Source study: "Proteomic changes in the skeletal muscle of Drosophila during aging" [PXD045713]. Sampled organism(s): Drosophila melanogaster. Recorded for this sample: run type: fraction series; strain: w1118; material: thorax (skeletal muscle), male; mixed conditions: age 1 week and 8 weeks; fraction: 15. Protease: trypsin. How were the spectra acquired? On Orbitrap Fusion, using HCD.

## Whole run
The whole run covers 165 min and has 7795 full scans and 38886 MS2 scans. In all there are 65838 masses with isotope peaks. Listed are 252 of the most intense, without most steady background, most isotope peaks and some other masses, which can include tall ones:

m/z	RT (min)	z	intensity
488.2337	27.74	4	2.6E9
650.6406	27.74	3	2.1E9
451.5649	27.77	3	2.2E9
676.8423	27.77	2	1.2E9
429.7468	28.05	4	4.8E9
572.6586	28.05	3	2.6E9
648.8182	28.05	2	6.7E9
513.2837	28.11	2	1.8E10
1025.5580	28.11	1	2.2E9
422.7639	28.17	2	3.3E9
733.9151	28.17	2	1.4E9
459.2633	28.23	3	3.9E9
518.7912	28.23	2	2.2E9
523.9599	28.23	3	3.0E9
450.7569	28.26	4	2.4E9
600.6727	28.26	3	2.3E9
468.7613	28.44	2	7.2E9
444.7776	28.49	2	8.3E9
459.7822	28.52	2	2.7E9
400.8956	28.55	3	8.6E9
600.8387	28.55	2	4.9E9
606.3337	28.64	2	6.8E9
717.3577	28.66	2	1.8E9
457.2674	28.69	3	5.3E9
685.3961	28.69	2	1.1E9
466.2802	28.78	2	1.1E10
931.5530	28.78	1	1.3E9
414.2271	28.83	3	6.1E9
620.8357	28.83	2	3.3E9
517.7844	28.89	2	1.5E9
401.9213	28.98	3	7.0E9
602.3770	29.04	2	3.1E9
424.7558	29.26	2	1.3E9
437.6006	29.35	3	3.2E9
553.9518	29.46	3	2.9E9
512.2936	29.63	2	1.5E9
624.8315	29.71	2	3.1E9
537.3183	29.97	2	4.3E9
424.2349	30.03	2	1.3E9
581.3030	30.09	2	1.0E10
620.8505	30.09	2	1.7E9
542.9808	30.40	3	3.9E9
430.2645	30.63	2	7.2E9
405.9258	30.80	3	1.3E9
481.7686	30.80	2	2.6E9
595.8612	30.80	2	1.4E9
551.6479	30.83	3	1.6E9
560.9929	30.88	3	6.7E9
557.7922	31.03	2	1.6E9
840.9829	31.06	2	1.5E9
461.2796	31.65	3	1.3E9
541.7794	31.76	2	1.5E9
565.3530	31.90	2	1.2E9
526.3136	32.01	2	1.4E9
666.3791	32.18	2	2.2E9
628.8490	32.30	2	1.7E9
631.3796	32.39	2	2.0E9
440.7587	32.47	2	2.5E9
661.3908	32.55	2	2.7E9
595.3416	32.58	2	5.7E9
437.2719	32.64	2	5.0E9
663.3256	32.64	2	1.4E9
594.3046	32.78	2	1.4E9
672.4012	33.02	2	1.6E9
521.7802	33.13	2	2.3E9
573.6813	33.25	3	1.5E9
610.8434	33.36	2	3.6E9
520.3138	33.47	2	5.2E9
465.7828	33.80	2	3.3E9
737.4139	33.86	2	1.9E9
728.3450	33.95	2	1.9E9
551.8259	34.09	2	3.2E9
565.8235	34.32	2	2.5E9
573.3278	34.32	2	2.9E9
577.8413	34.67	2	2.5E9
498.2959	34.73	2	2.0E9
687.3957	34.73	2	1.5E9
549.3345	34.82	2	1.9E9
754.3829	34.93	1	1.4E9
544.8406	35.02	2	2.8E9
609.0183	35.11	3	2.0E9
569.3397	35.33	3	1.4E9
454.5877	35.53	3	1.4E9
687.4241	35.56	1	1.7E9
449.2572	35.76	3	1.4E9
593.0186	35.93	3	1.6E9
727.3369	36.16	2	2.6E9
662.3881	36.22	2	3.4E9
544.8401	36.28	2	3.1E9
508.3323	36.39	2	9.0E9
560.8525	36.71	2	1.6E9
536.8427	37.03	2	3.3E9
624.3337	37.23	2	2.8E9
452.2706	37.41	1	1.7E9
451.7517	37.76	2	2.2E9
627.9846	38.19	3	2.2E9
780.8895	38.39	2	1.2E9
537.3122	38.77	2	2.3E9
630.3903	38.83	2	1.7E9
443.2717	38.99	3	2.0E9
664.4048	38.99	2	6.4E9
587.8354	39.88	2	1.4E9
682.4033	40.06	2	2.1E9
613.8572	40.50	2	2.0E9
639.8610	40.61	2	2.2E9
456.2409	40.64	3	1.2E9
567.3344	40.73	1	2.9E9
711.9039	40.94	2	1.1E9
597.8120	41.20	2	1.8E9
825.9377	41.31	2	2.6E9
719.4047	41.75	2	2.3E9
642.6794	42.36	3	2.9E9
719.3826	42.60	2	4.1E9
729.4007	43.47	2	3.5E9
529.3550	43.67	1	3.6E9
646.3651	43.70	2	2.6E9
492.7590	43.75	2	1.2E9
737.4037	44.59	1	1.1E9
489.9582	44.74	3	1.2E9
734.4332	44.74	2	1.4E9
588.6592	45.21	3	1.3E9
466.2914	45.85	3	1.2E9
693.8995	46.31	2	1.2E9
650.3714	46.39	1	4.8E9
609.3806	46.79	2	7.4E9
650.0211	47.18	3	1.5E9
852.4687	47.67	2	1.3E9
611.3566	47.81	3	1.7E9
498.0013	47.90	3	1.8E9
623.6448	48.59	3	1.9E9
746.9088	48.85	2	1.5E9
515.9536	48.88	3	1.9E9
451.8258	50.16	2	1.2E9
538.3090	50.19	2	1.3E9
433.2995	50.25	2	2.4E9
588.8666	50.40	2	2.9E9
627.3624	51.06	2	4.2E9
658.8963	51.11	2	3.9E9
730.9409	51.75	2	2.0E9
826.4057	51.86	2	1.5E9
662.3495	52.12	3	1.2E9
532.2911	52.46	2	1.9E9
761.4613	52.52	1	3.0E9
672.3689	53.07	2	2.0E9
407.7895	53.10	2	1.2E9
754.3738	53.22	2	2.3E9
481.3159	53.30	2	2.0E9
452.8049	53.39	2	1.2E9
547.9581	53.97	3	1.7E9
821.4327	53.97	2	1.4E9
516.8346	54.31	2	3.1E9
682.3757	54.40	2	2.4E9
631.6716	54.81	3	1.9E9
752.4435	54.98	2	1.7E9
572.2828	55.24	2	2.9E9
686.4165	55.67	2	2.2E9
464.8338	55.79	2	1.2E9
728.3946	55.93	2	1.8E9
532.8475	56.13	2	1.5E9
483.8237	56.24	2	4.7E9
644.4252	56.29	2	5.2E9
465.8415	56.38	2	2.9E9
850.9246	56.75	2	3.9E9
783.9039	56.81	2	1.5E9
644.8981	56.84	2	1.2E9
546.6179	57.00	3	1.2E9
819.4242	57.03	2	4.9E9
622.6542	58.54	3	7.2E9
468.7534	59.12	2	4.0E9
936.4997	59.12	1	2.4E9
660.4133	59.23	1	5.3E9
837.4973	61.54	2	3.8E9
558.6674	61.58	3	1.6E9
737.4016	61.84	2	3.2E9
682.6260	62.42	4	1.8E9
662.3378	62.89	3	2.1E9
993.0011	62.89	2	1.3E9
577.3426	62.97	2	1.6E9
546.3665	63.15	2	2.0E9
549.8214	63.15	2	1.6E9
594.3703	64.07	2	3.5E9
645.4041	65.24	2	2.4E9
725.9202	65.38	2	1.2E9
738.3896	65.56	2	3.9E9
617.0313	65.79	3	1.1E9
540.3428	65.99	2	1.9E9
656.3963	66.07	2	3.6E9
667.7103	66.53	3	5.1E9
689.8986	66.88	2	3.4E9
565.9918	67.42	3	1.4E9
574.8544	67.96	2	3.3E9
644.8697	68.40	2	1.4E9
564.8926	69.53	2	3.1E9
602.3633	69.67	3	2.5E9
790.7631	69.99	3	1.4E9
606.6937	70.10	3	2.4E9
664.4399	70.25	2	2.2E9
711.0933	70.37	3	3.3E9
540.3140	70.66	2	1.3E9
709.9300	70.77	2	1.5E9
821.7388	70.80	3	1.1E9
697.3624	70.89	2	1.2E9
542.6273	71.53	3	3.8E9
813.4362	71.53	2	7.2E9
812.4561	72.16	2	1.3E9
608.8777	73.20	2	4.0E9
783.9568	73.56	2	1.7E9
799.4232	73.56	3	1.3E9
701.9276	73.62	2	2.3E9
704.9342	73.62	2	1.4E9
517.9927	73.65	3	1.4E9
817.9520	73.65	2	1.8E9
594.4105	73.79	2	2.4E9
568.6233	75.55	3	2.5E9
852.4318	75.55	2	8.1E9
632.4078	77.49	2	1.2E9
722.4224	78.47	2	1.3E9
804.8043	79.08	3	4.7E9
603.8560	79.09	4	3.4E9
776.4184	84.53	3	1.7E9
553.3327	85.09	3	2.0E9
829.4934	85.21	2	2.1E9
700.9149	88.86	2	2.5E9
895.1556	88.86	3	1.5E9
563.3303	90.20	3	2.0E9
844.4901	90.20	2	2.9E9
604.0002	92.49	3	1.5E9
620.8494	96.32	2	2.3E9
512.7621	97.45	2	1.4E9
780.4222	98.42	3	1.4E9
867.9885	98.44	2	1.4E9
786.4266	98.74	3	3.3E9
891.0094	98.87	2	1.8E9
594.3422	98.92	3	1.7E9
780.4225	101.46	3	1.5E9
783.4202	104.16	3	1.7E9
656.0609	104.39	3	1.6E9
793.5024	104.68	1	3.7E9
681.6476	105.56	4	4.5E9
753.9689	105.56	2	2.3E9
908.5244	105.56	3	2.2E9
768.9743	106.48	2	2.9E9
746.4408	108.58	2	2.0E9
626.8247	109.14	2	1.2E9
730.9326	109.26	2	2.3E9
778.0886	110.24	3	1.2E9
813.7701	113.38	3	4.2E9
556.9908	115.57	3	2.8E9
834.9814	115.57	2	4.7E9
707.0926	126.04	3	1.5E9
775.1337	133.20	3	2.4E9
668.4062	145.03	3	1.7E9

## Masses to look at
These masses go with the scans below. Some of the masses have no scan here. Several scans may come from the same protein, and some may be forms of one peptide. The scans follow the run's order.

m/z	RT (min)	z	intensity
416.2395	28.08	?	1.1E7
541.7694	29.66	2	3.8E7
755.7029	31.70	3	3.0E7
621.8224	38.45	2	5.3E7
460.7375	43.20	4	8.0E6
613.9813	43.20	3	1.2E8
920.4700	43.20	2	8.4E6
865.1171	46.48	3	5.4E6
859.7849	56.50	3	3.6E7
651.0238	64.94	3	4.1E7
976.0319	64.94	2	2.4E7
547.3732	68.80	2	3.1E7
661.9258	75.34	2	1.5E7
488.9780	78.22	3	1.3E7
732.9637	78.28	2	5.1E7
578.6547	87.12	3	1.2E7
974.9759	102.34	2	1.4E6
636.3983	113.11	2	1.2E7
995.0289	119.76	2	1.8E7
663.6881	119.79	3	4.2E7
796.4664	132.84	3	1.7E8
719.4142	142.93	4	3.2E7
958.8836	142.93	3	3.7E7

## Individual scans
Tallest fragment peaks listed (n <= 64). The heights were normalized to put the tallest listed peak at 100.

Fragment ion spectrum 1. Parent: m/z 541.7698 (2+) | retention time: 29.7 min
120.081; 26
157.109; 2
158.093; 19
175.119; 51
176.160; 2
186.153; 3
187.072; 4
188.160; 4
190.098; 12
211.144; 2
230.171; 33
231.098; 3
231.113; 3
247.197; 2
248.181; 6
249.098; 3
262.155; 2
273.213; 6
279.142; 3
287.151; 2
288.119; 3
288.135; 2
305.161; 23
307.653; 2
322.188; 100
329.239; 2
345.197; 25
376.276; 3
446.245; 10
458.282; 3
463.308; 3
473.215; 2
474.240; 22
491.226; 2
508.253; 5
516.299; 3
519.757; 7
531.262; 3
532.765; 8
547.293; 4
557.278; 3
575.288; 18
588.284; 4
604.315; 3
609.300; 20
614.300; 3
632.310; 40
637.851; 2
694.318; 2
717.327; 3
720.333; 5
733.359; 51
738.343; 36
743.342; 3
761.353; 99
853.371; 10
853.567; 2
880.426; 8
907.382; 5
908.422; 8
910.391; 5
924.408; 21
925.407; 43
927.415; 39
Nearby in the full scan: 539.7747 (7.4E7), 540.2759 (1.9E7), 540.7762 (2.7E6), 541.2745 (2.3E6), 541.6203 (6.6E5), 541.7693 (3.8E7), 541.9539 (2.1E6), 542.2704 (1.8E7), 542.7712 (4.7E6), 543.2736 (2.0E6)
Ion assignments:
y2: 322.188
b5: 761.353
y1: 175.119
a5: 733.359
b4: 632.310
y6: 738.343
tag ion: 230.171
Imm-F: 120.081
b1: 345.197
y2-NH3: 305.161
b2: 474.240
y5: 609.300
y1-NH3: 158.093
b3: 575.288
a2: 446.245
a6: 880.426
b6: 908.422
precursor-H2O++: 532.765
y4: 508.253
y6-H2O: 720.333
internal GE: 187.072
a3: 547.293
b4-H2O: 614.300
b5-H2O: 743.342
internal ETG: 288.119
b3-H2O: 557.278
internal ET: 231.098
a4: 604.315
y4-NH3: 491.226
y1-H2O: 157.109
Peptide matches:
  [TMT6plex]-DETGEFR [0.99]

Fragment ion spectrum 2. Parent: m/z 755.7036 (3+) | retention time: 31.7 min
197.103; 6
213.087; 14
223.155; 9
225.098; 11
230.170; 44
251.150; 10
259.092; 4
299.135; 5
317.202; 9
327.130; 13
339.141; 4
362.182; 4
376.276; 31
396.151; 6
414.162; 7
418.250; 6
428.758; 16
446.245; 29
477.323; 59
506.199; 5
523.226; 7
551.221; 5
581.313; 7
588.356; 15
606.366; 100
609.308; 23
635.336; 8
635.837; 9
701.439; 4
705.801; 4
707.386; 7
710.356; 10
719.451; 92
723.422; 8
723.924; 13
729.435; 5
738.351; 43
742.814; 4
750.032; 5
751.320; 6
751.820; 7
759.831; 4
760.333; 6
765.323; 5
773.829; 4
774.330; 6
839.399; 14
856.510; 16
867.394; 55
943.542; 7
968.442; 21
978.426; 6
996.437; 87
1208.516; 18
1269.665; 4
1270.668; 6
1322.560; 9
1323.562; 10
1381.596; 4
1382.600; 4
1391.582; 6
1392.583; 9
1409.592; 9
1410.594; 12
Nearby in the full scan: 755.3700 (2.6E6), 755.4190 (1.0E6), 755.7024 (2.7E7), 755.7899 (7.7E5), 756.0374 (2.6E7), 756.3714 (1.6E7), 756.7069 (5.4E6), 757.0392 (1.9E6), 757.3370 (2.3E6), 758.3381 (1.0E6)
Ion assignments:
y3: 606.366
y4: 719.451
b6: 996.437
y2: 477.323
b5: 867.394
tag ion: 230.170
b4: 738.351
y1: 376.276
b2: 446.245
b3: 609.308
a6: 968.442
b8: 1208.516
y5: 856.510
y5++: 428.758
y3-H2O: 588.356
a5: 839.399
internal PD: 213.087
internal PDN: 327.130
b10 isotope: 1410.594
internal SH: 225.098
b9 isotope: 1323.562
a4: 710.356
internal HL: 251.150
b1: 317.202
b10-H2O isotope: 1392.583
y9++ isotope: 635.837
internal HL-CO: 223.155
b10: 1409.592
b9: 1322.560
y9++: 635.336
internal PDNS: 414.162
a3: 581.313
y6: 943.542
b10-H2O: 1391.582
a2: 418.250
internal SH-CO: 197.103
y9 isotope: 1270.668
b11++ isotope: 774.330
b6-H2O: 978.426
internal PDNSH: 551.221
precursor-NH3+++: 750.032
a10 isotope: 1382.600
y4-H2O: 701.439
a10: 1381.596
y9: 1269.665
internal EE: 259.092
b11++: 773.829
internal NSH: 339.141
Peptide matches:
  [TMT6plex]-SEYEEEPDNSHLETK[TMT6plex] [0.99]

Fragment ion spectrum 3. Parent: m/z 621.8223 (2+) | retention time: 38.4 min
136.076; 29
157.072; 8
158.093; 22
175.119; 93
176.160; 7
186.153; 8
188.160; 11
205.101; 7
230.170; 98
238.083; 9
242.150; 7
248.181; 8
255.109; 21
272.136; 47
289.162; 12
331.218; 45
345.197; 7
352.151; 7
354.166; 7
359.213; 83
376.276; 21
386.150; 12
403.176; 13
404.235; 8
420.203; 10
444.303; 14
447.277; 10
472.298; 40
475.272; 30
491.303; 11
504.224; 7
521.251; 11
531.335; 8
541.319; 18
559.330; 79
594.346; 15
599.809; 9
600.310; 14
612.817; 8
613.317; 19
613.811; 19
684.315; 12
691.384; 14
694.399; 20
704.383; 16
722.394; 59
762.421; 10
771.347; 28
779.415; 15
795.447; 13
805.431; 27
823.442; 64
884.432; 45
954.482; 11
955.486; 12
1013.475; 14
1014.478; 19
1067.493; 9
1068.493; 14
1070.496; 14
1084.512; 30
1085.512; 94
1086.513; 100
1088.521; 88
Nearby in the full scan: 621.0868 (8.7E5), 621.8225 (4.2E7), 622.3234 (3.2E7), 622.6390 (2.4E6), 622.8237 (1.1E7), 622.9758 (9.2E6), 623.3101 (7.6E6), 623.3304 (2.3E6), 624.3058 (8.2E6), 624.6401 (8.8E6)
Ion assignments:
tag ion: 230.170
y1: 175.119
b1: 359.213
b3: 559.330
b5: 823.442
b4: 722.394
y2-NH3: 272.136
a1: 331.218
y7: 884.432
b2: 472.298
Imm-Y: 136.076
y6: 771.347
b5-H2O: 805.431
y1-NH3: 158.093
a4: 694.399
b3-H2O: 541.319
b4-H2O: 704.383
a2: 444.303
y3-NH3: 403.176
a5: 795.447
y5: 684.315
y2: 289.162
b6 isotope: 955.486
y4: 521.251
b6: 954.482
y3: 420.203
precursor-H2O++: 612.817
a3: 531.335
internal SYT: 352.151
y4-NH3: 504.224
Peptide matches:
  [TMT6plex]-ELSYTMNR [0.99]

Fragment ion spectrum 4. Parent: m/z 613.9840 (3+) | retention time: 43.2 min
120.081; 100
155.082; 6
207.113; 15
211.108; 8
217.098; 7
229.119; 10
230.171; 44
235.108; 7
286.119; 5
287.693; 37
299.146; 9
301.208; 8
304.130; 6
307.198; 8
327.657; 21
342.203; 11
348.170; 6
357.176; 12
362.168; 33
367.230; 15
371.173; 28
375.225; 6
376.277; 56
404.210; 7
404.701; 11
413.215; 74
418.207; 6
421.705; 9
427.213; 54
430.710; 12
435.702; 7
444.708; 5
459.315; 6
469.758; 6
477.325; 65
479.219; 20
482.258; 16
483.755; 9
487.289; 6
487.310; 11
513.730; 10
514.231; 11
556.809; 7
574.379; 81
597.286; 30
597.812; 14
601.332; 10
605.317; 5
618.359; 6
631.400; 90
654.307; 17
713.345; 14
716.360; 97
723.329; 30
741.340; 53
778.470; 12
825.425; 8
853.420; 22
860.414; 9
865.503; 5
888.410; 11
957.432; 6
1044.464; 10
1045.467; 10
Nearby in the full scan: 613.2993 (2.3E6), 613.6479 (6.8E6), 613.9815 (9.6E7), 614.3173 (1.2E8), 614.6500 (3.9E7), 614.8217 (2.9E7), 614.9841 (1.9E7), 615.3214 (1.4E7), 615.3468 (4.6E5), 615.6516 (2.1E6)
Ion assignments:
Imm-F: 120.081
y4: 631.400
y3: 574.379
y2: 477.325
y1: 376.277
b5: 741.340
tag ion: 230.171
y3++: 287.693
b5-H2O++: 362.168
b5-H2O: 723.329
b3: 597.286
b5++: 371.173
b4++: 327.657
b7-H2O++: 479.219
b4: 654.307
b2: 482.258
internal SF-CO: 207.113
b1: 367.230
a5: 713.345
y5: 778.470
b6: 888.410
b8-H2O isotope: 1045.467
b8-H2O: 1044.464
a6: 860.414
b3++: 299.146
y4-H2O++: 307.198
b6-H2O++: 435.702
internal SF-H2O: 217.098
internal SF: 235.108
y2-H2O: 459.315
b7-H2O: 957.432
internal GP: 155.082
b6++: 444.708
y6: 865.503
Peptide matches:
  [TMT6plex]-HDDGSFSSFGPTK[TMT6plex] [0.99]

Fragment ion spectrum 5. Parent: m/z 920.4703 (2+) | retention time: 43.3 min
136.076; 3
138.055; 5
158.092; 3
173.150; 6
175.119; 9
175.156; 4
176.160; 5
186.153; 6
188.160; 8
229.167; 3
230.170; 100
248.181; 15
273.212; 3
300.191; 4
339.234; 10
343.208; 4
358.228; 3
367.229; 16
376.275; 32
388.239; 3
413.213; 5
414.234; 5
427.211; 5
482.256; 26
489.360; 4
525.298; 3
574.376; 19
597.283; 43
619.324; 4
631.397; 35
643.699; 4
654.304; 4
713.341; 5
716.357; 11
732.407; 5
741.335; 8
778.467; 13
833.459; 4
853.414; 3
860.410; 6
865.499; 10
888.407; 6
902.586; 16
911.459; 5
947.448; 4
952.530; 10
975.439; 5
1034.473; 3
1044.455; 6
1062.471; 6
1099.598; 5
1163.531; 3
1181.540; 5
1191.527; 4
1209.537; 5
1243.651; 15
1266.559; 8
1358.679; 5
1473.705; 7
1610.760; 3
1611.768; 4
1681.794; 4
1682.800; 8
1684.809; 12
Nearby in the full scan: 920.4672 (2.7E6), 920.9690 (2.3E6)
The same neutral mass as scan 4, at another charge and at about the same time. Recurring here: scan 4's b4, b5, b6, y1, y3, y4, y5 and y6.
Ion assignments:
tag ion: 230.170
b3: 597.283
y4: 631.397
y1: 376.275
b2: 482.256
y3: 574.376
b1: 367.229
y10: 1243.651
y5: 778.467
y7: 952.530
y6: 865.499
a1: 339.234
b10: 1266.559
b5: 741.335
y12: 1473.705
a6: 860.410
b8: 1062.471
b8-H2O: 1044.455
b6: 888.407
a5: 713.341
b9: 1209.537
y11: 1358.679
precursor-H2O++: 911.459
b7: 975.439
y8: 1099.598
a9: 1181.540
b9-H2O: 1191.527
a7: 947.448
b4: 654.304
a8: 1034.473
Peptide matches:
  [TMT6plex]-HDDGSFSSFGPTK[TMT6plex] [0.99]

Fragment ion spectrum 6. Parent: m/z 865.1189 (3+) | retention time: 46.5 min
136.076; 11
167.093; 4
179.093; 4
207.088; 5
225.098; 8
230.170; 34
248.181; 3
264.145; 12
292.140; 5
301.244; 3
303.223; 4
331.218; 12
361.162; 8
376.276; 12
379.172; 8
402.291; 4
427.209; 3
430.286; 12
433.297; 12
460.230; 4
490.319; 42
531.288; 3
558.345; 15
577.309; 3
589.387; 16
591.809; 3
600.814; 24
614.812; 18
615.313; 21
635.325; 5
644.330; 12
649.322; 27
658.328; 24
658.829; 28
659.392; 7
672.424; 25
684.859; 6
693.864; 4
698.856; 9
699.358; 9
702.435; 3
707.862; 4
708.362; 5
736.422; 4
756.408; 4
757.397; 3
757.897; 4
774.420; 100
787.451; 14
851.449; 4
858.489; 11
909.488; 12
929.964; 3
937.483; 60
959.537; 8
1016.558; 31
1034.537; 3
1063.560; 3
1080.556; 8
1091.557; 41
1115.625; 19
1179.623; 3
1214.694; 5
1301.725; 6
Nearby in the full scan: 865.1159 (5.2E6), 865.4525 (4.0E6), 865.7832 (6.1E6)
Ion assignments:
b5: 774.420
b6: 937.483
y3: 490.319
b8: 1091.557
tag ion: 230.170
y9-CH4SO: 1016.558
b10++ isotope: 658.829
b10-H2O++: 649.322
y5-CH4SO: 672.424
b10++: 658.328
b9++ isotope: 615.313
y10-CH4SO: 1115.625
b9++: 614.812
y4: 589.387
b3: 558.345
y6-CH4SO: 787.451
b2: 430.286
a6: 909.488
y1: 376.276
y2: 433.297
b1: 331.218
Imm-Y: 136.076
y7-CH4SO: 858.489
b11-H2O++ isotope: 699.358
b11-H2O++: 698.856
internal PGHS: 379.172
internal HS: 225.098
y8-CH4SO: 959.537
y9: 1080.556
b4: 659.392
y12-CH4SO: 1301.725
internal PGH: 292.140
y11-CH4SO: 1214.694
internal HS-H2O: 207.088
b11++ isotope: 708.362
y5: 736.422
b5-H2O: 756.408
y6: 851.449
b12++ isotope: 757.897
a2: 402.291
a1: 303.223
b11++: 707.862
y10: 1179.623
a8: 1063.560
b12++: 757.397
internal PGHSVV: 577.309
b7: 1034.537
Peptide matches:
  [TMT6plex]-TVQTDYPGHSVVGTADM[Oxidation]VGGK[TMT6plex] [0.99]

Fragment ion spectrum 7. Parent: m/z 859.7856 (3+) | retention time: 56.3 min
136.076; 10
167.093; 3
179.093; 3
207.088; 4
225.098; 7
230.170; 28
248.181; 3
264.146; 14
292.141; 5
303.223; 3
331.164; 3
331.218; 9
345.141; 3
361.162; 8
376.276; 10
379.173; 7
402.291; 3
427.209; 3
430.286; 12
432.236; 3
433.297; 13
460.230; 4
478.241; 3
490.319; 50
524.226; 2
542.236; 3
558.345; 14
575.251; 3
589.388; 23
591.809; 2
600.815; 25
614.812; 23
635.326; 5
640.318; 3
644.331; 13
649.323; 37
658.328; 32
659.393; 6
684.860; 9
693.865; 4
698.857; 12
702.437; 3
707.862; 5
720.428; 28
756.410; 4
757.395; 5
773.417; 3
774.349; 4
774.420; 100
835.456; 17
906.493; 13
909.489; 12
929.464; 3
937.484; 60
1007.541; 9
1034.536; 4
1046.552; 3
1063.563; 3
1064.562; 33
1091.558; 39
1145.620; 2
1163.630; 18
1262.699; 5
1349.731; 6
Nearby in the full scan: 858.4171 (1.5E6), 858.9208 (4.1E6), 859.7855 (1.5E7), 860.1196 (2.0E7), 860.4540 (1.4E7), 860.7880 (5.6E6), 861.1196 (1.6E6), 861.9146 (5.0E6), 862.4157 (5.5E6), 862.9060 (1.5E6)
Against scan 6, the neutral mass is about 16.00 Da lighter. Recurring here: that scan's b9++, b10++, b11++, b12++, y1, y2, y3 and y4. Moved by the same mass: scan 6's y5 to 720.428, y6 to 835.456, y9 to 1064.562, y10 to 1163.630.
Ion assignments:
b5: 774.420
b6: 937.484
y3: 490.319
b8: 1091.558
b10-H2O++: 649.323
y9: 1064.562
b10++: 658.328
y5: 720.428
tag ion: 230.170
y4: 589.388
b9++: 614.812
y10: 1163.630
y6: 835.456
b3: 558.345
y7: 906.493
y2: 433.297
b11-H2O++: 698.857
b2: 430.286
a6: 909.489
Imm-Y: 136.076
y1: 376.276
b1: 331.218
y8: 1007.541
internal PGHS: 379.173
internal HS: 225.098
y12: 1349.731
b4: 659.393
b11++: 707.862
y11: 1262.699
b12++: 757.395
internal PGH: 292.141
b7: 1034.536
b5-H2O: 756.410
internal HS-H2O: 207.088
a8: 1063.563
y9-H2O: 1046.552
b16++: 929.464
internal PGHSV: 478.241
internal QTD: 345.141
a1: 303.223
a2: 402.291
y10-H2O: 1145.620
Peptide matches:
  [TMT6plex]-TVQTDYPGHSVVGTADMVGGK[TMT6plex] [0.99]

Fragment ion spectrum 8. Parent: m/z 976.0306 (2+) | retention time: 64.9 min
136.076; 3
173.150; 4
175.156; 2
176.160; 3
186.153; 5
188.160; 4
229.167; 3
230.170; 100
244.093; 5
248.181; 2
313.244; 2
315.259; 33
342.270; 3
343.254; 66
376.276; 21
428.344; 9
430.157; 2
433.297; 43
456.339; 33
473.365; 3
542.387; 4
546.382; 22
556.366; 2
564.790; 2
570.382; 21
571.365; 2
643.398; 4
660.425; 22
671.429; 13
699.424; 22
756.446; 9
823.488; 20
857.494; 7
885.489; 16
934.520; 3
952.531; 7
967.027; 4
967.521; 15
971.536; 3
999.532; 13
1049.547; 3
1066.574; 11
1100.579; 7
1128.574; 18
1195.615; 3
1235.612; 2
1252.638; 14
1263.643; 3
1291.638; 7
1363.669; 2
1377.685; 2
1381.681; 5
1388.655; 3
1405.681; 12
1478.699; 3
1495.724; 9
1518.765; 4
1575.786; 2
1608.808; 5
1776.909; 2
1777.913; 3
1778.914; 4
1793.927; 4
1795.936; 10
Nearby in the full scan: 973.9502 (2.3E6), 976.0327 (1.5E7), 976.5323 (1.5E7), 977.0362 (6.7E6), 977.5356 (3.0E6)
Ion assignments:
tag ion: 230.170
b1: 343.254
y2: 433.297
a1: 315.259
b2: 456.339
y4: 660.425
y3: 546.382
b4: 699.424
b3: 570.382
y1: 376.276
y5: 823.488
b8: 1128.574
b6: 885.489
precursor-NH3++: 967.521
y9: 1252.638
a4: 671.429
b7: 999.532
b10: 1405.681
y7: 1066.574
a2: 428.344
b5: 756.446
y11: 1495.724
y6: 952.531
b9: 1291.638
a6: 857.494
a8: 1100.579
y12: 1608.808
y10: 1381.681
internal NE: 244.093
precursor-H2O++: 967.027
b11: 1518.765
a3: 542.387
y4-NH3: 643.398
y8: 1195.615
y11-NH3: 1478.699
y7-NH3: 1049.547
a9: 1263.643
y6-H2O: 934.520
Imm-Y: 136.076
b10-NH3: 1388.655
a7: 971.536
y10-H2O: 1363.669
internal NEGE: 430.157
b12: 1575.786
y9-NH3: 1235.612
a10: 1377.685
Peptide matches:
  [TMT6plex]-LINEGENEYNLGK[TMT6plex] [0.99]

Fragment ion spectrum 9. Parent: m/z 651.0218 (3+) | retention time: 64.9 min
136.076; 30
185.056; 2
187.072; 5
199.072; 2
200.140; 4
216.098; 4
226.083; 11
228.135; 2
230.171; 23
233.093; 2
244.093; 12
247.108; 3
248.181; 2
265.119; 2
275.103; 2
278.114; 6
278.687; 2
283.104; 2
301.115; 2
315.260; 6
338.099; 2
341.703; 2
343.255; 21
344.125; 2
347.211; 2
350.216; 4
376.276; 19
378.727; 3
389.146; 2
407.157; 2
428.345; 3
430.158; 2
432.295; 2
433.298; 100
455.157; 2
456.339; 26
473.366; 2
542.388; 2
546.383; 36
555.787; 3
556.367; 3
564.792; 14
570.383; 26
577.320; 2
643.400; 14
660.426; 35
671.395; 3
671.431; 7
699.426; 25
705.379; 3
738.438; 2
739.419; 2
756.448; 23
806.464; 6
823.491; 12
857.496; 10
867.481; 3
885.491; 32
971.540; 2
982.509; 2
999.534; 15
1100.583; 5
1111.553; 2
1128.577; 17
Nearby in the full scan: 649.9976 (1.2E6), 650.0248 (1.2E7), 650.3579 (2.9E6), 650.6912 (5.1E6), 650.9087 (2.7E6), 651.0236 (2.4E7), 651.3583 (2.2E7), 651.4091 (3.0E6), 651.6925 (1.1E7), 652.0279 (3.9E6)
The same neutral mass as scan 8, at another charge and at about the same time. Recurring here: that scan's b6, b7, b8, y1, y2, y3, y4 and y5.
Ion assignments:
y2: 433.298
y3: 546.383
y4: 660.426
b6: 885.491
Imm-Y: 136.076
b3: 570.383
b2: 456.339
b4: 699.426
tag ion: 230.171
b5: 756.448
b1: 343.255
y1: 376.276
b8: 1128.577
b7: 999.534
y4-NH3: 643.400
y5: 823.491
internal NE: 244.093
internal NE-H2O: 226.083
a6: 857.496
a4: 671.431
a1: 315.260
y5-NH3: 806.464
internal YN: 278.114
a8: 1100.583
internal EG: 187.072
internal IN-CO: 200.140
internal NE-CO: 216.098
a2: 428.345
b6-H2O: 867.481
a7: 971.540
b5-NH3: 739.419
internal NEG: 301.115
internal IN: 228.135
b8-NH3: 1111.553
a3: 542.388
internal NEGE: 430.158
b5-H2O: 738.438
b7-NH3: 982.509
internal NEY-H2O: 389.146
internal NEG-H2O: 283.104
internal NEY: 407.157
Peptide matches:
  [TMT6plex]-LINEGENEYNLGK[TMT6plex] [0.99]

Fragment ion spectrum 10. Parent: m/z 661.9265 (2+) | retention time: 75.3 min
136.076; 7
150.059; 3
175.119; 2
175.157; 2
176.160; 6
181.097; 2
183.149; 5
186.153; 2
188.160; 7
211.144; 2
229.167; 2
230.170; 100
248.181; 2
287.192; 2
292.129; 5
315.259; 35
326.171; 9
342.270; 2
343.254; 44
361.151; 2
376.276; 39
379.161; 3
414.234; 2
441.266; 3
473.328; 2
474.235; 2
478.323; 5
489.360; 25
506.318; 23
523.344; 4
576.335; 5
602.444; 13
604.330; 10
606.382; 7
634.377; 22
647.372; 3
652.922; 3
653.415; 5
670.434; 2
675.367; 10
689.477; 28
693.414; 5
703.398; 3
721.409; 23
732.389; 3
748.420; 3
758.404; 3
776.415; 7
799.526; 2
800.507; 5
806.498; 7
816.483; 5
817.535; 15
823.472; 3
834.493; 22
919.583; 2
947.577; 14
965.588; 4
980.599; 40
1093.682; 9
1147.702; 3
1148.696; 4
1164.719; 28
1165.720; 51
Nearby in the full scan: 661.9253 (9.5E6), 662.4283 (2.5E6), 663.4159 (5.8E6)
Ion assignments:
tag ion: 230.170
b1: 343.254
y6: 980.599
y1: 376.276
a1: 315.259
y4: 689.477
y2: 489.360
b4: 721.409
b2: 506.318
b3: 634.377
b5: 834.493
y5: 817.535
b6: 947.577
y3: 602.444
a5: 806.498
Imm-Y: 136.076
a3: 606.382
y5-NH3: 800.507
a2: 478.323
b5-H2O: 816.483
precursor-NH3++: 653.415
a4: 693.414
internal YQ: 292.129
b4-H2O: 703.398
precursor-H2O++: 652.922
internal YQS: 379.161
y5-H2O: 799.526
internal YQS-H2O: 361.151
a6: 919.583
Peptide matches:
  [TMT6plex]-IYQSLLK[TMT6plex] [0.99]

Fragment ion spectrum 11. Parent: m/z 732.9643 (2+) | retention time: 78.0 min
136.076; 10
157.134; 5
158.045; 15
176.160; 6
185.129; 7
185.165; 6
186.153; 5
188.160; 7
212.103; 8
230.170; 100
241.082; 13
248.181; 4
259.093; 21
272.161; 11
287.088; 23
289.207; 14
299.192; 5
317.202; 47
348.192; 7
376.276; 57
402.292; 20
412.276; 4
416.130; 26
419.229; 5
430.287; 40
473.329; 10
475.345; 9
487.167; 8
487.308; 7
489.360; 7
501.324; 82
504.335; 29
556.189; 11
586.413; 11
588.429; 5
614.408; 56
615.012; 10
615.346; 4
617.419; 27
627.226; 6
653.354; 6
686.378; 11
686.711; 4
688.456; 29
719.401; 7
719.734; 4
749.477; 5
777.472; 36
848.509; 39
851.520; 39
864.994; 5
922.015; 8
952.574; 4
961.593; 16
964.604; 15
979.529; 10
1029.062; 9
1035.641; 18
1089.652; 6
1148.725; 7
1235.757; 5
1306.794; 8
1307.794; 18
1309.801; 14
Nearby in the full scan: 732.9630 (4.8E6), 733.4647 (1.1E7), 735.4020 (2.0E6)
Ion assignments:
tag ion: 230.170
b3: 501.324
y1: 376.276
b4: 614.408
b1: 317.202
b2: 430.287
b6: 848.509
y5: 851.520
b5: 777.472
y2: 504.335
y4: 688.456
y3: 617.419
a2: 402.292
y7: 1035.641
b7: 961.593
y6: 964.604
a1: 289.207
a4: 586.413
a3: 473.329
Imm-Y: 136.076
y8: 1148.725
internal IA: 185.129
internal AIY: 348.192
y2-NH3: 487.308
b8: 1089.652
a5: 749.477
internal AIYA: 419.229
internal IA-CO: 157.134
b2-H2O: 412.276
Peptide matches:
  [TMT6plex]-SIAIYALQK[TMT6plex] [0.99]

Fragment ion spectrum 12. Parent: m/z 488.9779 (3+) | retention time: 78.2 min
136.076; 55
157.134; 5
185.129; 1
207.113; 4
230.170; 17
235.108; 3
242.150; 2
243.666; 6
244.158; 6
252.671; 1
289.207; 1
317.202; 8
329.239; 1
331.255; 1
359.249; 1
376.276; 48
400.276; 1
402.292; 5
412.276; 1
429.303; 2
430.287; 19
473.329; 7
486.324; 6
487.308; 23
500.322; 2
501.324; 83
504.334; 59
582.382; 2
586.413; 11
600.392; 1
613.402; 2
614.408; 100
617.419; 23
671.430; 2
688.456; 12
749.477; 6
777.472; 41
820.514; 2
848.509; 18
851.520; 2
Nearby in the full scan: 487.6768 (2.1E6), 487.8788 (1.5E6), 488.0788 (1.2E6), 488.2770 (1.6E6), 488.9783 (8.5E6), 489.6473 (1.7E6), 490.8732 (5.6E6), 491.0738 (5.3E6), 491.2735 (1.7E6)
The same neutral mass as scan 11, at another charge and at about the same time. Recurring here: that scan's b4, b5, b6, y1, y2, y3, y4 and y5.
Ion assignments:
b4: 614.408
b3: 501.324
y2: 504.334
Imm-Y: 136.076
y1: 376.276
b5: 777.472
y2-NH3: 487.308
y3: 617.419
b2: 430.287
b6: 848.509
tag ion: 230.170
y4: 688.456
a4: 586.413
b1: 317.202
a3: 473.329
y2-NH3++: 244.158
a5: 749.477
y2-H2O: 486.324
a2: 402.292
internal IA-CO: 157.134
internal YA-CO: 207.113
internal YA: 235.108
y5: 851.520
y4-NH3: 671.430
a6: 820.514
internal LQ: 242.150
y3-NH3: 600.392
y2++: 252.671
a1: 289.207
b2-H2O: 412.276
internal IA: 185.129
y1-NH3: 359.249
Peptide matches:
  [TMT6plex]-SIAIYALQK[TMT6plex] [0.99]

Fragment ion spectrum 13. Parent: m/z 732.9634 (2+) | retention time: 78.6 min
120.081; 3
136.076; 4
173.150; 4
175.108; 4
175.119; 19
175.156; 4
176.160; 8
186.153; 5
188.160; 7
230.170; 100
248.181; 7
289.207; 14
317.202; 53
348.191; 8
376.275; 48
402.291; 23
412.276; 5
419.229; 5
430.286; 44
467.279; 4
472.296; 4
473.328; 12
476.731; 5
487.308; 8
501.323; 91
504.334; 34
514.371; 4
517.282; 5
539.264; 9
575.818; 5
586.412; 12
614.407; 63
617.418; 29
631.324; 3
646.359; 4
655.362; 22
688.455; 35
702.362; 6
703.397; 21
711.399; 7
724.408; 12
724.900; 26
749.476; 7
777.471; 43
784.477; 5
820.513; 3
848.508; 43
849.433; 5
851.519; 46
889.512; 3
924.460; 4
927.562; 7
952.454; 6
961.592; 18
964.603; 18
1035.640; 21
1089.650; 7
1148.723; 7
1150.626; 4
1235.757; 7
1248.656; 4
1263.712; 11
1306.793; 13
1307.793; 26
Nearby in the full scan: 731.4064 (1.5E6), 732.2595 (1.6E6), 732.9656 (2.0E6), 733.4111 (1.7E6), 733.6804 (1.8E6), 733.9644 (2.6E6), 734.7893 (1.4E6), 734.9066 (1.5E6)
Same neutral mass as scan 12, at another charge and at about the same time. The peaks in common include scan 12's b4, b5, b6, y1, y2, y3, y4 and y5.
Ion assignments:
tag ion: 230.170
b3: 501.323
b4: 614.407
b1: 317.202
y1: 376.275
y5: 851.519
b2: 430.286
b6: 848.508
b5: 777.471
y4: 688.455
y2: 504.334
y3: 617.418
a2: 402.291
y7: 1035.640
b7: 961.592
y6: 964.603
a1: 289.207
a4: 586.412
a3: 473.328
internal AIY: 348.191
y2-NH3: 487.308
y8: 1148.723
a5: 749.476
b8: 1089.650
internal AIYA: 419.229
b2-H2O: 412.276
Imm-Y: 136.076
a6: 820.513
Peptide matches:
  [TMT6plex]-SIAIYALQK[TMT6plex] [0.99]

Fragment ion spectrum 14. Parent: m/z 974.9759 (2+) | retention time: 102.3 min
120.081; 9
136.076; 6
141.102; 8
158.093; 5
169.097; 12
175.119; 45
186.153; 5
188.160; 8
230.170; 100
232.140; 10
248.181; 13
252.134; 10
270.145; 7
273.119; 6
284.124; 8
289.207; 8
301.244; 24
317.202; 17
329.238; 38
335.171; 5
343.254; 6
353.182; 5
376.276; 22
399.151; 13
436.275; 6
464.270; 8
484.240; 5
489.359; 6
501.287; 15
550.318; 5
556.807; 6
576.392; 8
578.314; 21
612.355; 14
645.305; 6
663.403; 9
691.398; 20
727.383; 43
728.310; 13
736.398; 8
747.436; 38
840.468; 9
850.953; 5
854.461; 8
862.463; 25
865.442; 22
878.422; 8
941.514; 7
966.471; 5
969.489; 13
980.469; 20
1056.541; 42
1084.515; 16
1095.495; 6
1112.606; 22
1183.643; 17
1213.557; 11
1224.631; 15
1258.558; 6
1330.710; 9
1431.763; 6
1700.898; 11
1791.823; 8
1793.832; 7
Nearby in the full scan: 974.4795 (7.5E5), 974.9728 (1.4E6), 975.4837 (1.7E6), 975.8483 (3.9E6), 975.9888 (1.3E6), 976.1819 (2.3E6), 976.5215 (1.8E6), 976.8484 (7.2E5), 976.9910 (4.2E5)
Ion assignments:
tag ion: 230.170
y1: 175.119
y7: 865.442
b3: 578.314
b4: 691.398
y8: 980.469
b1: 317.202
b7: 1084.515
b6: 969.489
b8: 1213.557
Imm-F: 120.081
a4: 663.403
b2: 464.270
b5: 854.461
y6: 736.398
a1: 289.207
y10: 1258.558
a2: 436.275
y9: 1095.495
y2-NH3: 273.119
Imm-Y: 136.076
a3: 550.318
y1-NH3: 158.093
precursor-NH3++: 966.471
Peptide matches:
  [TMT6plex]-SFNLYDDELSFVDR [0.99]

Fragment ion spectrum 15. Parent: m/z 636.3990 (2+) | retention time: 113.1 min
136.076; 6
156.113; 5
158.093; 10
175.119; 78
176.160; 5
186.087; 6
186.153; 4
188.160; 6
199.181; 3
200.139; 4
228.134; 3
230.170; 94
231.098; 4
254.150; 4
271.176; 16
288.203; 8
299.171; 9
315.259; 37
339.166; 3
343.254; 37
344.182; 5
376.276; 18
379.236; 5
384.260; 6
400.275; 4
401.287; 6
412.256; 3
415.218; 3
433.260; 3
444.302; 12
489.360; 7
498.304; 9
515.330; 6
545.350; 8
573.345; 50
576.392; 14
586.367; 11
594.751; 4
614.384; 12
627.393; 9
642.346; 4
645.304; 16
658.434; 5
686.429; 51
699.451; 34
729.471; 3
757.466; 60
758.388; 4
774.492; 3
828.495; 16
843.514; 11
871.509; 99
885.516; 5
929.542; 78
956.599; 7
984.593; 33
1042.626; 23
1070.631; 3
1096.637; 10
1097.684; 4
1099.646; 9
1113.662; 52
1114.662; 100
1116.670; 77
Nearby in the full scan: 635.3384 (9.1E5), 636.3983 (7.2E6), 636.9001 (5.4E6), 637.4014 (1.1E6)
Ion assignments:
b6: 871.509
tag ion: 230.170
y1: 175.119
y8: 929.542
b5: 757.466
b4: 686.429
b3: 573.345
a1: 315.259
b1: 343.254
y6: 699.451
b7: 984.593
y2-NH3: 271.176
y7: 828.495
b2: 444.302
y5: 586.367
a6: 843.514
y1-NH3: 158.093
precursor-H2O++: 627.393
internal LAN: 299.171
y4-NH3: 498.304
y2: 288.203
a3: 545.350
a7: 956.599
internal AN: 186.087
y3-NH3: 384.260
y4: 515.330
y3: 401.287
a4: 658.434
internal TEL: 344.182
internal TE: 231.098
internal NL-CO: 200.139
b8: 1097.684
internal LANL: 412.256
internal NL: 228.134
internal TELA: 415.218
a5: 729.471
Peptide matches:
  [TMT6plex]-ITELANLLR [0.99]

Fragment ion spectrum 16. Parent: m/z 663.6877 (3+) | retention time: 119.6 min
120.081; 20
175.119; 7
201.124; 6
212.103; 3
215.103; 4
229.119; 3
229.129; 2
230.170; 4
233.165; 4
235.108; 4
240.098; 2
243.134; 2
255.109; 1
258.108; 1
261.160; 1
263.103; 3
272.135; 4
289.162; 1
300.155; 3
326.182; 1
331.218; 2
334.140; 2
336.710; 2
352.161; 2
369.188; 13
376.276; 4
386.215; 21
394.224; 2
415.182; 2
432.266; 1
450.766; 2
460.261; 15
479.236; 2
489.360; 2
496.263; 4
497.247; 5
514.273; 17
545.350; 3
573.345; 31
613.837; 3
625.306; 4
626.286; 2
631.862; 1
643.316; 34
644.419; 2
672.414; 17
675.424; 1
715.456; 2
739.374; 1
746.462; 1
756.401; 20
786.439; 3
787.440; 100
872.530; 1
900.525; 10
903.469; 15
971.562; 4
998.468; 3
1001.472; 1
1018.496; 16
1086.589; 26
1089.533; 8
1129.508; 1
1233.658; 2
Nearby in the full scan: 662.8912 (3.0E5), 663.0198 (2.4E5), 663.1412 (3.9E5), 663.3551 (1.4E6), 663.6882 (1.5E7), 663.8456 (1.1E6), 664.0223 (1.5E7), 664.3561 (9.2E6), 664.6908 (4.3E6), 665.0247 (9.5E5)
Ion assignments:
b5: 787.440
y5: 643.316
b3: 573.345
b8: 1086.589
y3: 386.215
Imm-F: 120.081
y6: 756.401
b4: 672.414
y4: 514.273
y8: 1018.496
b2: 460.261
y7: 903.469
y3-NH3: 369.188
b6: 900.525
y9: 1089.533
y1: 175.119
internal DI-CO: 201.124
y4-NH3: 497.247
y4-H2O: 496.263
y5-H2O: 625.306
internal DF-CO: 235.108
tag ion: 230.170
internal FI-CO: 233.165
y2-NH3: 272.135
b7: 971.562
internal VD: 215.103
a3: 545.350
internal DIA: 300.155
internal PN: 212.103
internal DI: 229.119
internal DF: 263.103
b1: 331.218
b9: 1233.658
a4: 644.419
y5-NH3: 626.286
internal DIAD: 415.182
internal ADF: 334.140
internal EQ-H2O: 240.098
internal EL: 243.134
y2: 289.162
a2: 432.266
y8-NH3: 1001.472
a6: 872.530
y6-NH3: 739.374
internal EQ: 258.108
internal FI: 261.160
Peptide matches:
  [TMT6plex]-TELVDIADFIEQPNR [0.99]
Further peaks fit a co-eluting peptide: [TMT6plex]-EFFESEMIADALK[TMT6plex], charge 3, m/z 663.35; its peaks: y1 376.276, y2 489.360, y4 675.424, y5 746.462, b6 998.468, b7 1129.508

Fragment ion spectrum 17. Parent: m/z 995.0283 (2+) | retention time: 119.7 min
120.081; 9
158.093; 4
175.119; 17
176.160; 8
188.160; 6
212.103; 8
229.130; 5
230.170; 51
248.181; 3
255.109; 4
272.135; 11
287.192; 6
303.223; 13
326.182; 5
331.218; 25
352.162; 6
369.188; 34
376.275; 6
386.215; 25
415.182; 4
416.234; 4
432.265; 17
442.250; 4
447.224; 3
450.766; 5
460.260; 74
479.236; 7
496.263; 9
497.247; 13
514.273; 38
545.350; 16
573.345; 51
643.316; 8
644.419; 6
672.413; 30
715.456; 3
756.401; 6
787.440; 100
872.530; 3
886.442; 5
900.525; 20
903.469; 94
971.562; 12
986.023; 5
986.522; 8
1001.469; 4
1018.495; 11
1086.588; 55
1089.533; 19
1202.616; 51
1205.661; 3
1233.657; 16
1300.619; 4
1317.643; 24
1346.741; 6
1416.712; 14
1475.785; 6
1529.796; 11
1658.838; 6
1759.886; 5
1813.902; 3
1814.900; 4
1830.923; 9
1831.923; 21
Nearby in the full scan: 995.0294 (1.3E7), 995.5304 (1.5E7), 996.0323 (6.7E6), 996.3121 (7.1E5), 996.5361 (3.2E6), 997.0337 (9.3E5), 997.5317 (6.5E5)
The same neutral mass as scan 16, in a different charge state and at about the same time. Shared peaks include that scan's y1, y3, y4, y5, y6, y7, y8 and y9.
Ion assignments:
b5: 787.440
y7: 903.469
b2: 460.260
b8: 1086.588
b3: 573.345
y10: 1202.616
tag ion: 230.170
y4: 514.273
y3-NH3: 369.188
b4: 672.413
y3: 386.215
b1: 331.218
y11: 1317.643
b6: 900.525
y9: 1089.533
a2: 432.265
y1: 175.119
b9: 1233.657
a3: 545.350
y12: 1416.712
a1: 303.223
y4-NH3: 497.247
b7: 971.562
y2-NH3: 272.135
y13: 1529.796
y8: 1018.495
y4-H2O: 496.263
Imm-F: 120.081
internal PN: 212.103
y5: 643.316
precursor-NH3++: 986.522
a4: 644.419
y6: 756.401
b11: 1475.785
y14: 1658.838
b10: 1346.741
y7-NH3: 886.442
precursor-H2O++: 986.023
internal DIAD: 415.182
b2-H2O: 442.250
y8-NH3: 1001.469
y1-NH3: 158.093
y11-NH3: 1300.619
internal IADF: 447.224
a9: 1205.661
a6: 872.530
Peptide matches:
  [TMT6plex]-TELVDIADFIEQPNR [0.99]

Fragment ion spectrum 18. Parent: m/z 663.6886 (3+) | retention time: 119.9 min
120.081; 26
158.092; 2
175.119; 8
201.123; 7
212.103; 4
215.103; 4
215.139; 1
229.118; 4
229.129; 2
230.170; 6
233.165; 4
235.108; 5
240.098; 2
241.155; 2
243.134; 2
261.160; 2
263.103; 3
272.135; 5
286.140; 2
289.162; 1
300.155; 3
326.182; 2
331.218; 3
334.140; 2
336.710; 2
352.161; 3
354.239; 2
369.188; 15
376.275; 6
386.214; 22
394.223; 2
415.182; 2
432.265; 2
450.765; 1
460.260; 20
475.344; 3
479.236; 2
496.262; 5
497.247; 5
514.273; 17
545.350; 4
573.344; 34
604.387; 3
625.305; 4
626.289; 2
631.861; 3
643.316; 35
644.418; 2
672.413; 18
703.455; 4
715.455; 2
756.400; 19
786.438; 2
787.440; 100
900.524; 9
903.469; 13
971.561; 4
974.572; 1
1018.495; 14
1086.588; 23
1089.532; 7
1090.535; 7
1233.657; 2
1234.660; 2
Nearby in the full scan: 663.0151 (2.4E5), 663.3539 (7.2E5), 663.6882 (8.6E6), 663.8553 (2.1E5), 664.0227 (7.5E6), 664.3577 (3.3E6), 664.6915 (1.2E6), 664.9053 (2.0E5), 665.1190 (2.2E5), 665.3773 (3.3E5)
Same neutral mass as scan 17, in a different charge state and at about the same time. The peaks in common include scan 17's y1, y3, y4, y5, y6, y7, y8 and y9.
Ion assignments:
b5: 787.440
y5: 643.316
b3: 573.344
Imm-F: 120.081
b8: 1086.588
y3: 386.214
b2: 460.260
y6: 756.400
b4: 672.413
y4: 514.273
y3-NH3: 369.188
y8: 1018.495
y7: 903.469
b6: 900.524
y1: 175.119
y9 isotope: 1090.535
internal DI-CO: 201.123
y9: 1089.532
tag ion: 230.170
y4-NH3: 497.247
internal DF-CO: 235.108
y2-NH3: 272.135
y4-H2O: 496.262
internal FI-CO: 233.165
y5-H2O: 625.305
internal VD: 215.103
internal PN: 212.103
internal DI: 229.118
b7: 971.561
a3: 545.350
internal DIA: 300.155
internal DF: 263.103
b1: 331.218
b9 isotope: 1234.660
a4: 644.418
a2: 432.265
internal ADF: 334.140
internal EL: 243.134
b9: 1233.657
y5-NH3: 626.289
internal DIAD: 415.182
internal FI: 261.160
y1-NH3: 158.092
y2: 289.162
internal EL-CO: 215.139
Peptide matches:
  [TMT6plex]-TELVDIADFIEQPNR [0.99]

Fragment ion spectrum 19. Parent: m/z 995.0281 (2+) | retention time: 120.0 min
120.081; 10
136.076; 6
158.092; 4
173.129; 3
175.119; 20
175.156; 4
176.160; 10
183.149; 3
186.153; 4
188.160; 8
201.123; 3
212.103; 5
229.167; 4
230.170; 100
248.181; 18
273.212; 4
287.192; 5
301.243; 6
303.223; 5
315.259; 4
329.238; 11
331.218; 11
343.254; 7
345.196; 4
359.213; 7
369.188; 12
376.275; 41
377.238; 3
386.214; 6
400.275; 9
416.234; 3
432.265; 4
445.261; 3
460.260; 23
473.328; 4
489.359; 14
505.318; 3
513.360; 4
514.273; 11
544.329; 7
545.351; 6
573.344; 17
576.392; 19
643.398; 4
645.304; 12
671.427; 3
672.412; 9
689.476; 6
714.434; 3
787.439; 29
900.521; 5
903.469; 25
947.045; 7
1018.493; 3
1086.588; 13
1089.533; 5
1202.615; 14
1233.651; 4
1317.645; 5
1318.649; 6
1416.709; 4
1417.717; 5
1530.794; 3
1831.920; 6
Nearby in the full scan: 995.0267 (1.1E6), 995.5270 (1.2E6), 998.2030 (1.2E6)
The same neutral mass as scan 16, at another charge and at about the same time. Shared peaks include scan 16's b8, b9, y1, y3, y4, y7, y8 and y9.
Ion assignments:
tag ion: 230.170
b5: 787.439
y7: 903.469
b2: 460.260
y1: 175.119
b3: 573.344
y10: 1202.615
b8: 1086.588
y3-NH3: 369.188
b1: 331.218
y4: 514.273
Imm-F: 120.081
b4: 672.412
y3: 386.214
y11 isotope: 1318.649
a3: 545.351
b6: 900.521
y9: 1089.533
a1: 303.223
y12 isotope: 1417.717
y11: 1317.645
y1-NH3: 158.092
b9: 1233.651
a2: 432.265
y12: 1416.709
y8: 1018.493
Peptide matches:
  [TMT6plex]-TELVDIADFIEQPNR [0.99]

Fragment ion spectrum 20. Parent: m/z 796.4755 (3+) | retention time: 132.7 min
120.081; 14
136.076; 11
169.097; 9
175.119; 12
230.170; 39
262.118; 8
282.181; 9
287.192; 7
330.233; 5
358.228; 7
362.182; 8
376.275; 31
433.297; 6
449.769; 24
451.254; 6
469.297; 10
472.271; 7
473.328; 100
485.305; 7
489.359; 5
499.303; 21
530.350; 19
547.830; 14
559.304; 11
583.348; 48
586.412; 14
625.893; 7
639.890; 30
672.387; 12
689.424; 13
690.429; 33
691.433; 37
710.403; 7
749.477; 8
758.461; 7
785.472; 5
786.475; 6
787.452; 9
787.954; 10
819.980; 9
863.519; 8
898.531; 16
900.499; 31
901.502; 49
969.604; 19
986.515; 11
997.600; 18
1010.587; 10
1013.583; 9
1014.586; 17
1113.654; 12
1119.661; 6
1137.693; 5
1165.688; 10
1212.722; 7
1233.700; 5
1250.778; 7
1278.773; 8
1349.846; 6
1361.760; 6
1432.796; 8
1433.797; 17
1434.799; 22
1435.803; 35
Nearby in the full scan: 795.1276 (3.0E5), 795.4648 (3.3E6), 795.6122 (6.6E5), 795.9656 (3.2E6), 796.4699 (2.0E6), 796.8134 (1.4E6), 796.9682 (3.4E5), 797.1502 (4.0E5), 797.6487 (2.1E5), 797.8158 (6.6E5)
Ion assignments:
y2: 473.328
b9++: 583.348
tag ion: 230.170
y1: 376.275
b10++: 639.890
b6++: 449.769
b7++: 499.303
a7: 969.604
b7: 997.600
b6: 898.531
b8++: 547.830
Imm-F: 120.081
y3: 586.412
b11++: 689.424
Imm-Y: 136.076
b9: 1165.688
y6: 1010.587
internal PA: 169.097
internal PAL: 282.181
b13++: 819.980
y4: 749.477
b10: 1278.773
internal FN: 262.118
y5: 863.519
a10: 1250.778
a9: 1137.693
Peptide matches:
  [TMT6plex]-RGEVINVPALVFNYLPK[TMT6plex] [0.99]

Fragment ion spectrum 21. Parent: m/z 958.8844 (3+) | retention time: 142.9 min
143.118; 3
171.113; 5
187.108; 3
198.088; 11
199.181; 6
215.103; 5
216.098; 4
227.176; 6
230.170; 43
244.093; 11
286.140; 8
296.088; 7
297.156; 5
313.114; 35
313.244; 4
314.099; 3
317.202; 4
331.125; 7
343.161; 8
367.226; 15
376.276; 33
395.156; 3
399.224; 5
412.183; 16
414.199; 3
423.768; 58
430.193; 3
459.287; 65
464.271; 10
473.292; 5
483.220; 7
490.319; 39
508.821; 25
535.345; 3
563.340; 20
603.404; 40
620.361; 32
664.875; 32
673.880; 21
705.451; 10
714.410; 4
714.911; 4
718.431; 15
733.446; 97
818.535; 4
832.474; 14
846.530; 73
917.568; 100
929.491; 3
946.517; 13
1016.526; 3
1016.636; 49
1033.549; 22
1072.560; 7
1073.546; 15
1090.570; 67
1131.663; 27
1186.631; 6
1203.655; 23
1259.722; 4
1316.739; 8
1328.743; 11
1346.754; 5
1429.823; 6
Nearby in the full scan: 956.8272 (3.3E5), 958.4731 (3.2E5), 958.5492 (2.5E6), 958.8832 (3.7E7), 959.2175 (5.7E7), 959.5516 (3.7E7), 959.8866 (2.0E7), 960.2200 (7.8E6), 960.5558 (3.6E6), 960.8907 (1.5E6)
Ion assignments:
b7: 917.568
b5: 733.446
b6: 846.530
y8: 1090.570
b8: 1016.636
tag ion: 230.170
y3: 603.404
y2: 490.319
internal DQS-H2O: 313.114
y1: 376.276
b4: 620.361
b9: 1131.663
y9: 1203.655
y7: 1033.549
b3: 563.340
y4: 718.431
y8-NH3: 1073.546
y5: 832.474
y6: 946.517
internal QS-H2O: 198.088
b11-H2O: 1328.743
internal DQ: 244.093
b2: 464.271
a5: 705.451
internal AVD: 286.140
y10: 1316.739
internal VDQ: 343.161
internal DQS: 331.125
y8-H2O: 1072.560
internal LL-CO: 199.181
y9-NH3: 1186.631
internal LL: 227.176
y11: 1429.823
y2-NH3: 473.292
internal GL: 171.113
b11: 1346.754
internal VD: 215.103
internal LAVD: 399.224
b1: 317.202
b10: 1259.722
a6: 818.535
internal QS: 216.098
y7-NH3: 1016.526
y6-NH3: 929.491
internal GL-CO: 143.118
internal SV: 187.108
internal AVDQ: 414.199
a3: 535.345
internal VDQS: 430.193
Peptide matches:
  [TMT6plex]-SFVGLLAVDQSVLLLGSNNDLNK[TMT6plex] [0.99]

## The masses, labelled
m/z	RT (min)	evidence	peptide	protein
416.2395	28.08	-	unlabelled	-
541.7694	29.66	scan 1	[TMT6plex]-DETGEFR	Tep4
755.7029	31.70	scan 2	[TMT6plex]-SEYEEEPDNSHLETK[TMT6plex]	Uncharacterized protein, isoform C (M9PCP3)
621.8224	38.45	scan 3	[TMT6plex]-ELSYTMNR	Fnta
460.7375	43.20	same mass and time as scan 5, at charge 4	[TMT6plex]-HDDGSFSSFGPTK[TMT6plex]	Tep4
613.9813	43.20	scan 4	[TMT6plex]-HDDGSFSSFGPTK[TMT6plex]	Tep4
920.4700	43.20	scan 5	[TMT6plex]-HDDGSFSSFGPTK[TMT6plex]	Tep4
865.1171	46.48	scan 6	[TMT6plex]-TVQTDYPGHSVVGTADM[Oxidation]VGGK[TMT6plex]	Tep4
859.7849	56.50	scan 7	[TMT6plex]-TVQTDYPGHSVVGTADMVGGK[TMT6plex]	Tep4
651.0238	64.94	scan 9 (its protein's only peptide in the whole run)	[TMT6plex]-LINEGENEYNLGK[TMT6plex]	mRpS35 (rests on one peptide)
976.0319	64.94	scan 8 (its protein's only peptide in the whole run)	[TMT6plex]-LINEGENEYNLGK[TMT6plex]	mRpS35 (rests on one peptide)
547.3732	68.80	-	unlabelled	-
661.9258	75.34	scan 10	[TMT6plex]-IYQSLLK[TMT6plex]	alpha-glucosidase (B5RJ23)
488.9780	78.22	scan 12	[TMT6plex]-SIAIYALQK[TMT6plex]	Tep4
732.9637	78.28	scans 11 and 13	[TMT6plex]-SIAIYALQK[TMT6plex]	Tep4
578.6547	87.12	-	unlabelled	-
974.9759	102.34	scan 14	[TMT6plex]-SFNLYDDELSFVDR	Fnta
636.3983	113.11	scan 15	[TMT6plex]-ITELANLLR	Uncharacterized protein, isoform C (M9PCP3)
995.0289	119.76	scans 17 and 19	[TMT6plex]-TELVDIADFIEQPNR	alpha-glucosidase (B5RJ23)
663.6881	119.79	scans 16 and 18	[TMT6plex]-TELVDIADFIEQPNR	alpha-glucosidase (B5RJ23)
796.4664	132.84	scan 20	[TMT6plex]-RGEVINVPALVFNYLPK[TMT6plex]	Tep4
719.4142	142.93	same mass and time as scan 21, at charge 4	[TMT6plex]-SFVGLLAVDQSVLLLGSNNDLNK[TMT6plex]	Tep4
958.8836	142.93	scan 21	[TMT6plex]-SFVGLLAVDQSVLLLGSNNDLNK[TMT6plex]	Tep4

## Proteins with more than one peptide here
- Scans 1, 4, 5, 6, 7, 11, 12, 13, 20 and 21: 6 peptides of TEP1-F (Tep4, M9PDR0). These scans cover residues 302-322, 594-600, 640-662, 835-851, 1044-1056 and 1166-1174 of its 1498 residues.
- Scans 2 and 15: 2 peptides of Uncharacterized protein, isoform C (mdcds_8484, M9PCP3). These scans cover residues 6-14 and 433-447 of its 1318 residues.
- Scans 3 and 14: 2 peptides of Protein farnesyltransferase/geranylgeranyltransferase type-1 subunit alpha (Fnta, Q9VR31). These scans cover residues 165-178 and 210-217 of its 331 residues.
- Scans 10, 16, 17, 18 and 19: 2 peptides of alpha-glucosidase (CG14934-RA, B5RJ23). These scans cover residues 482-488 and 532-546 of its 585 residues.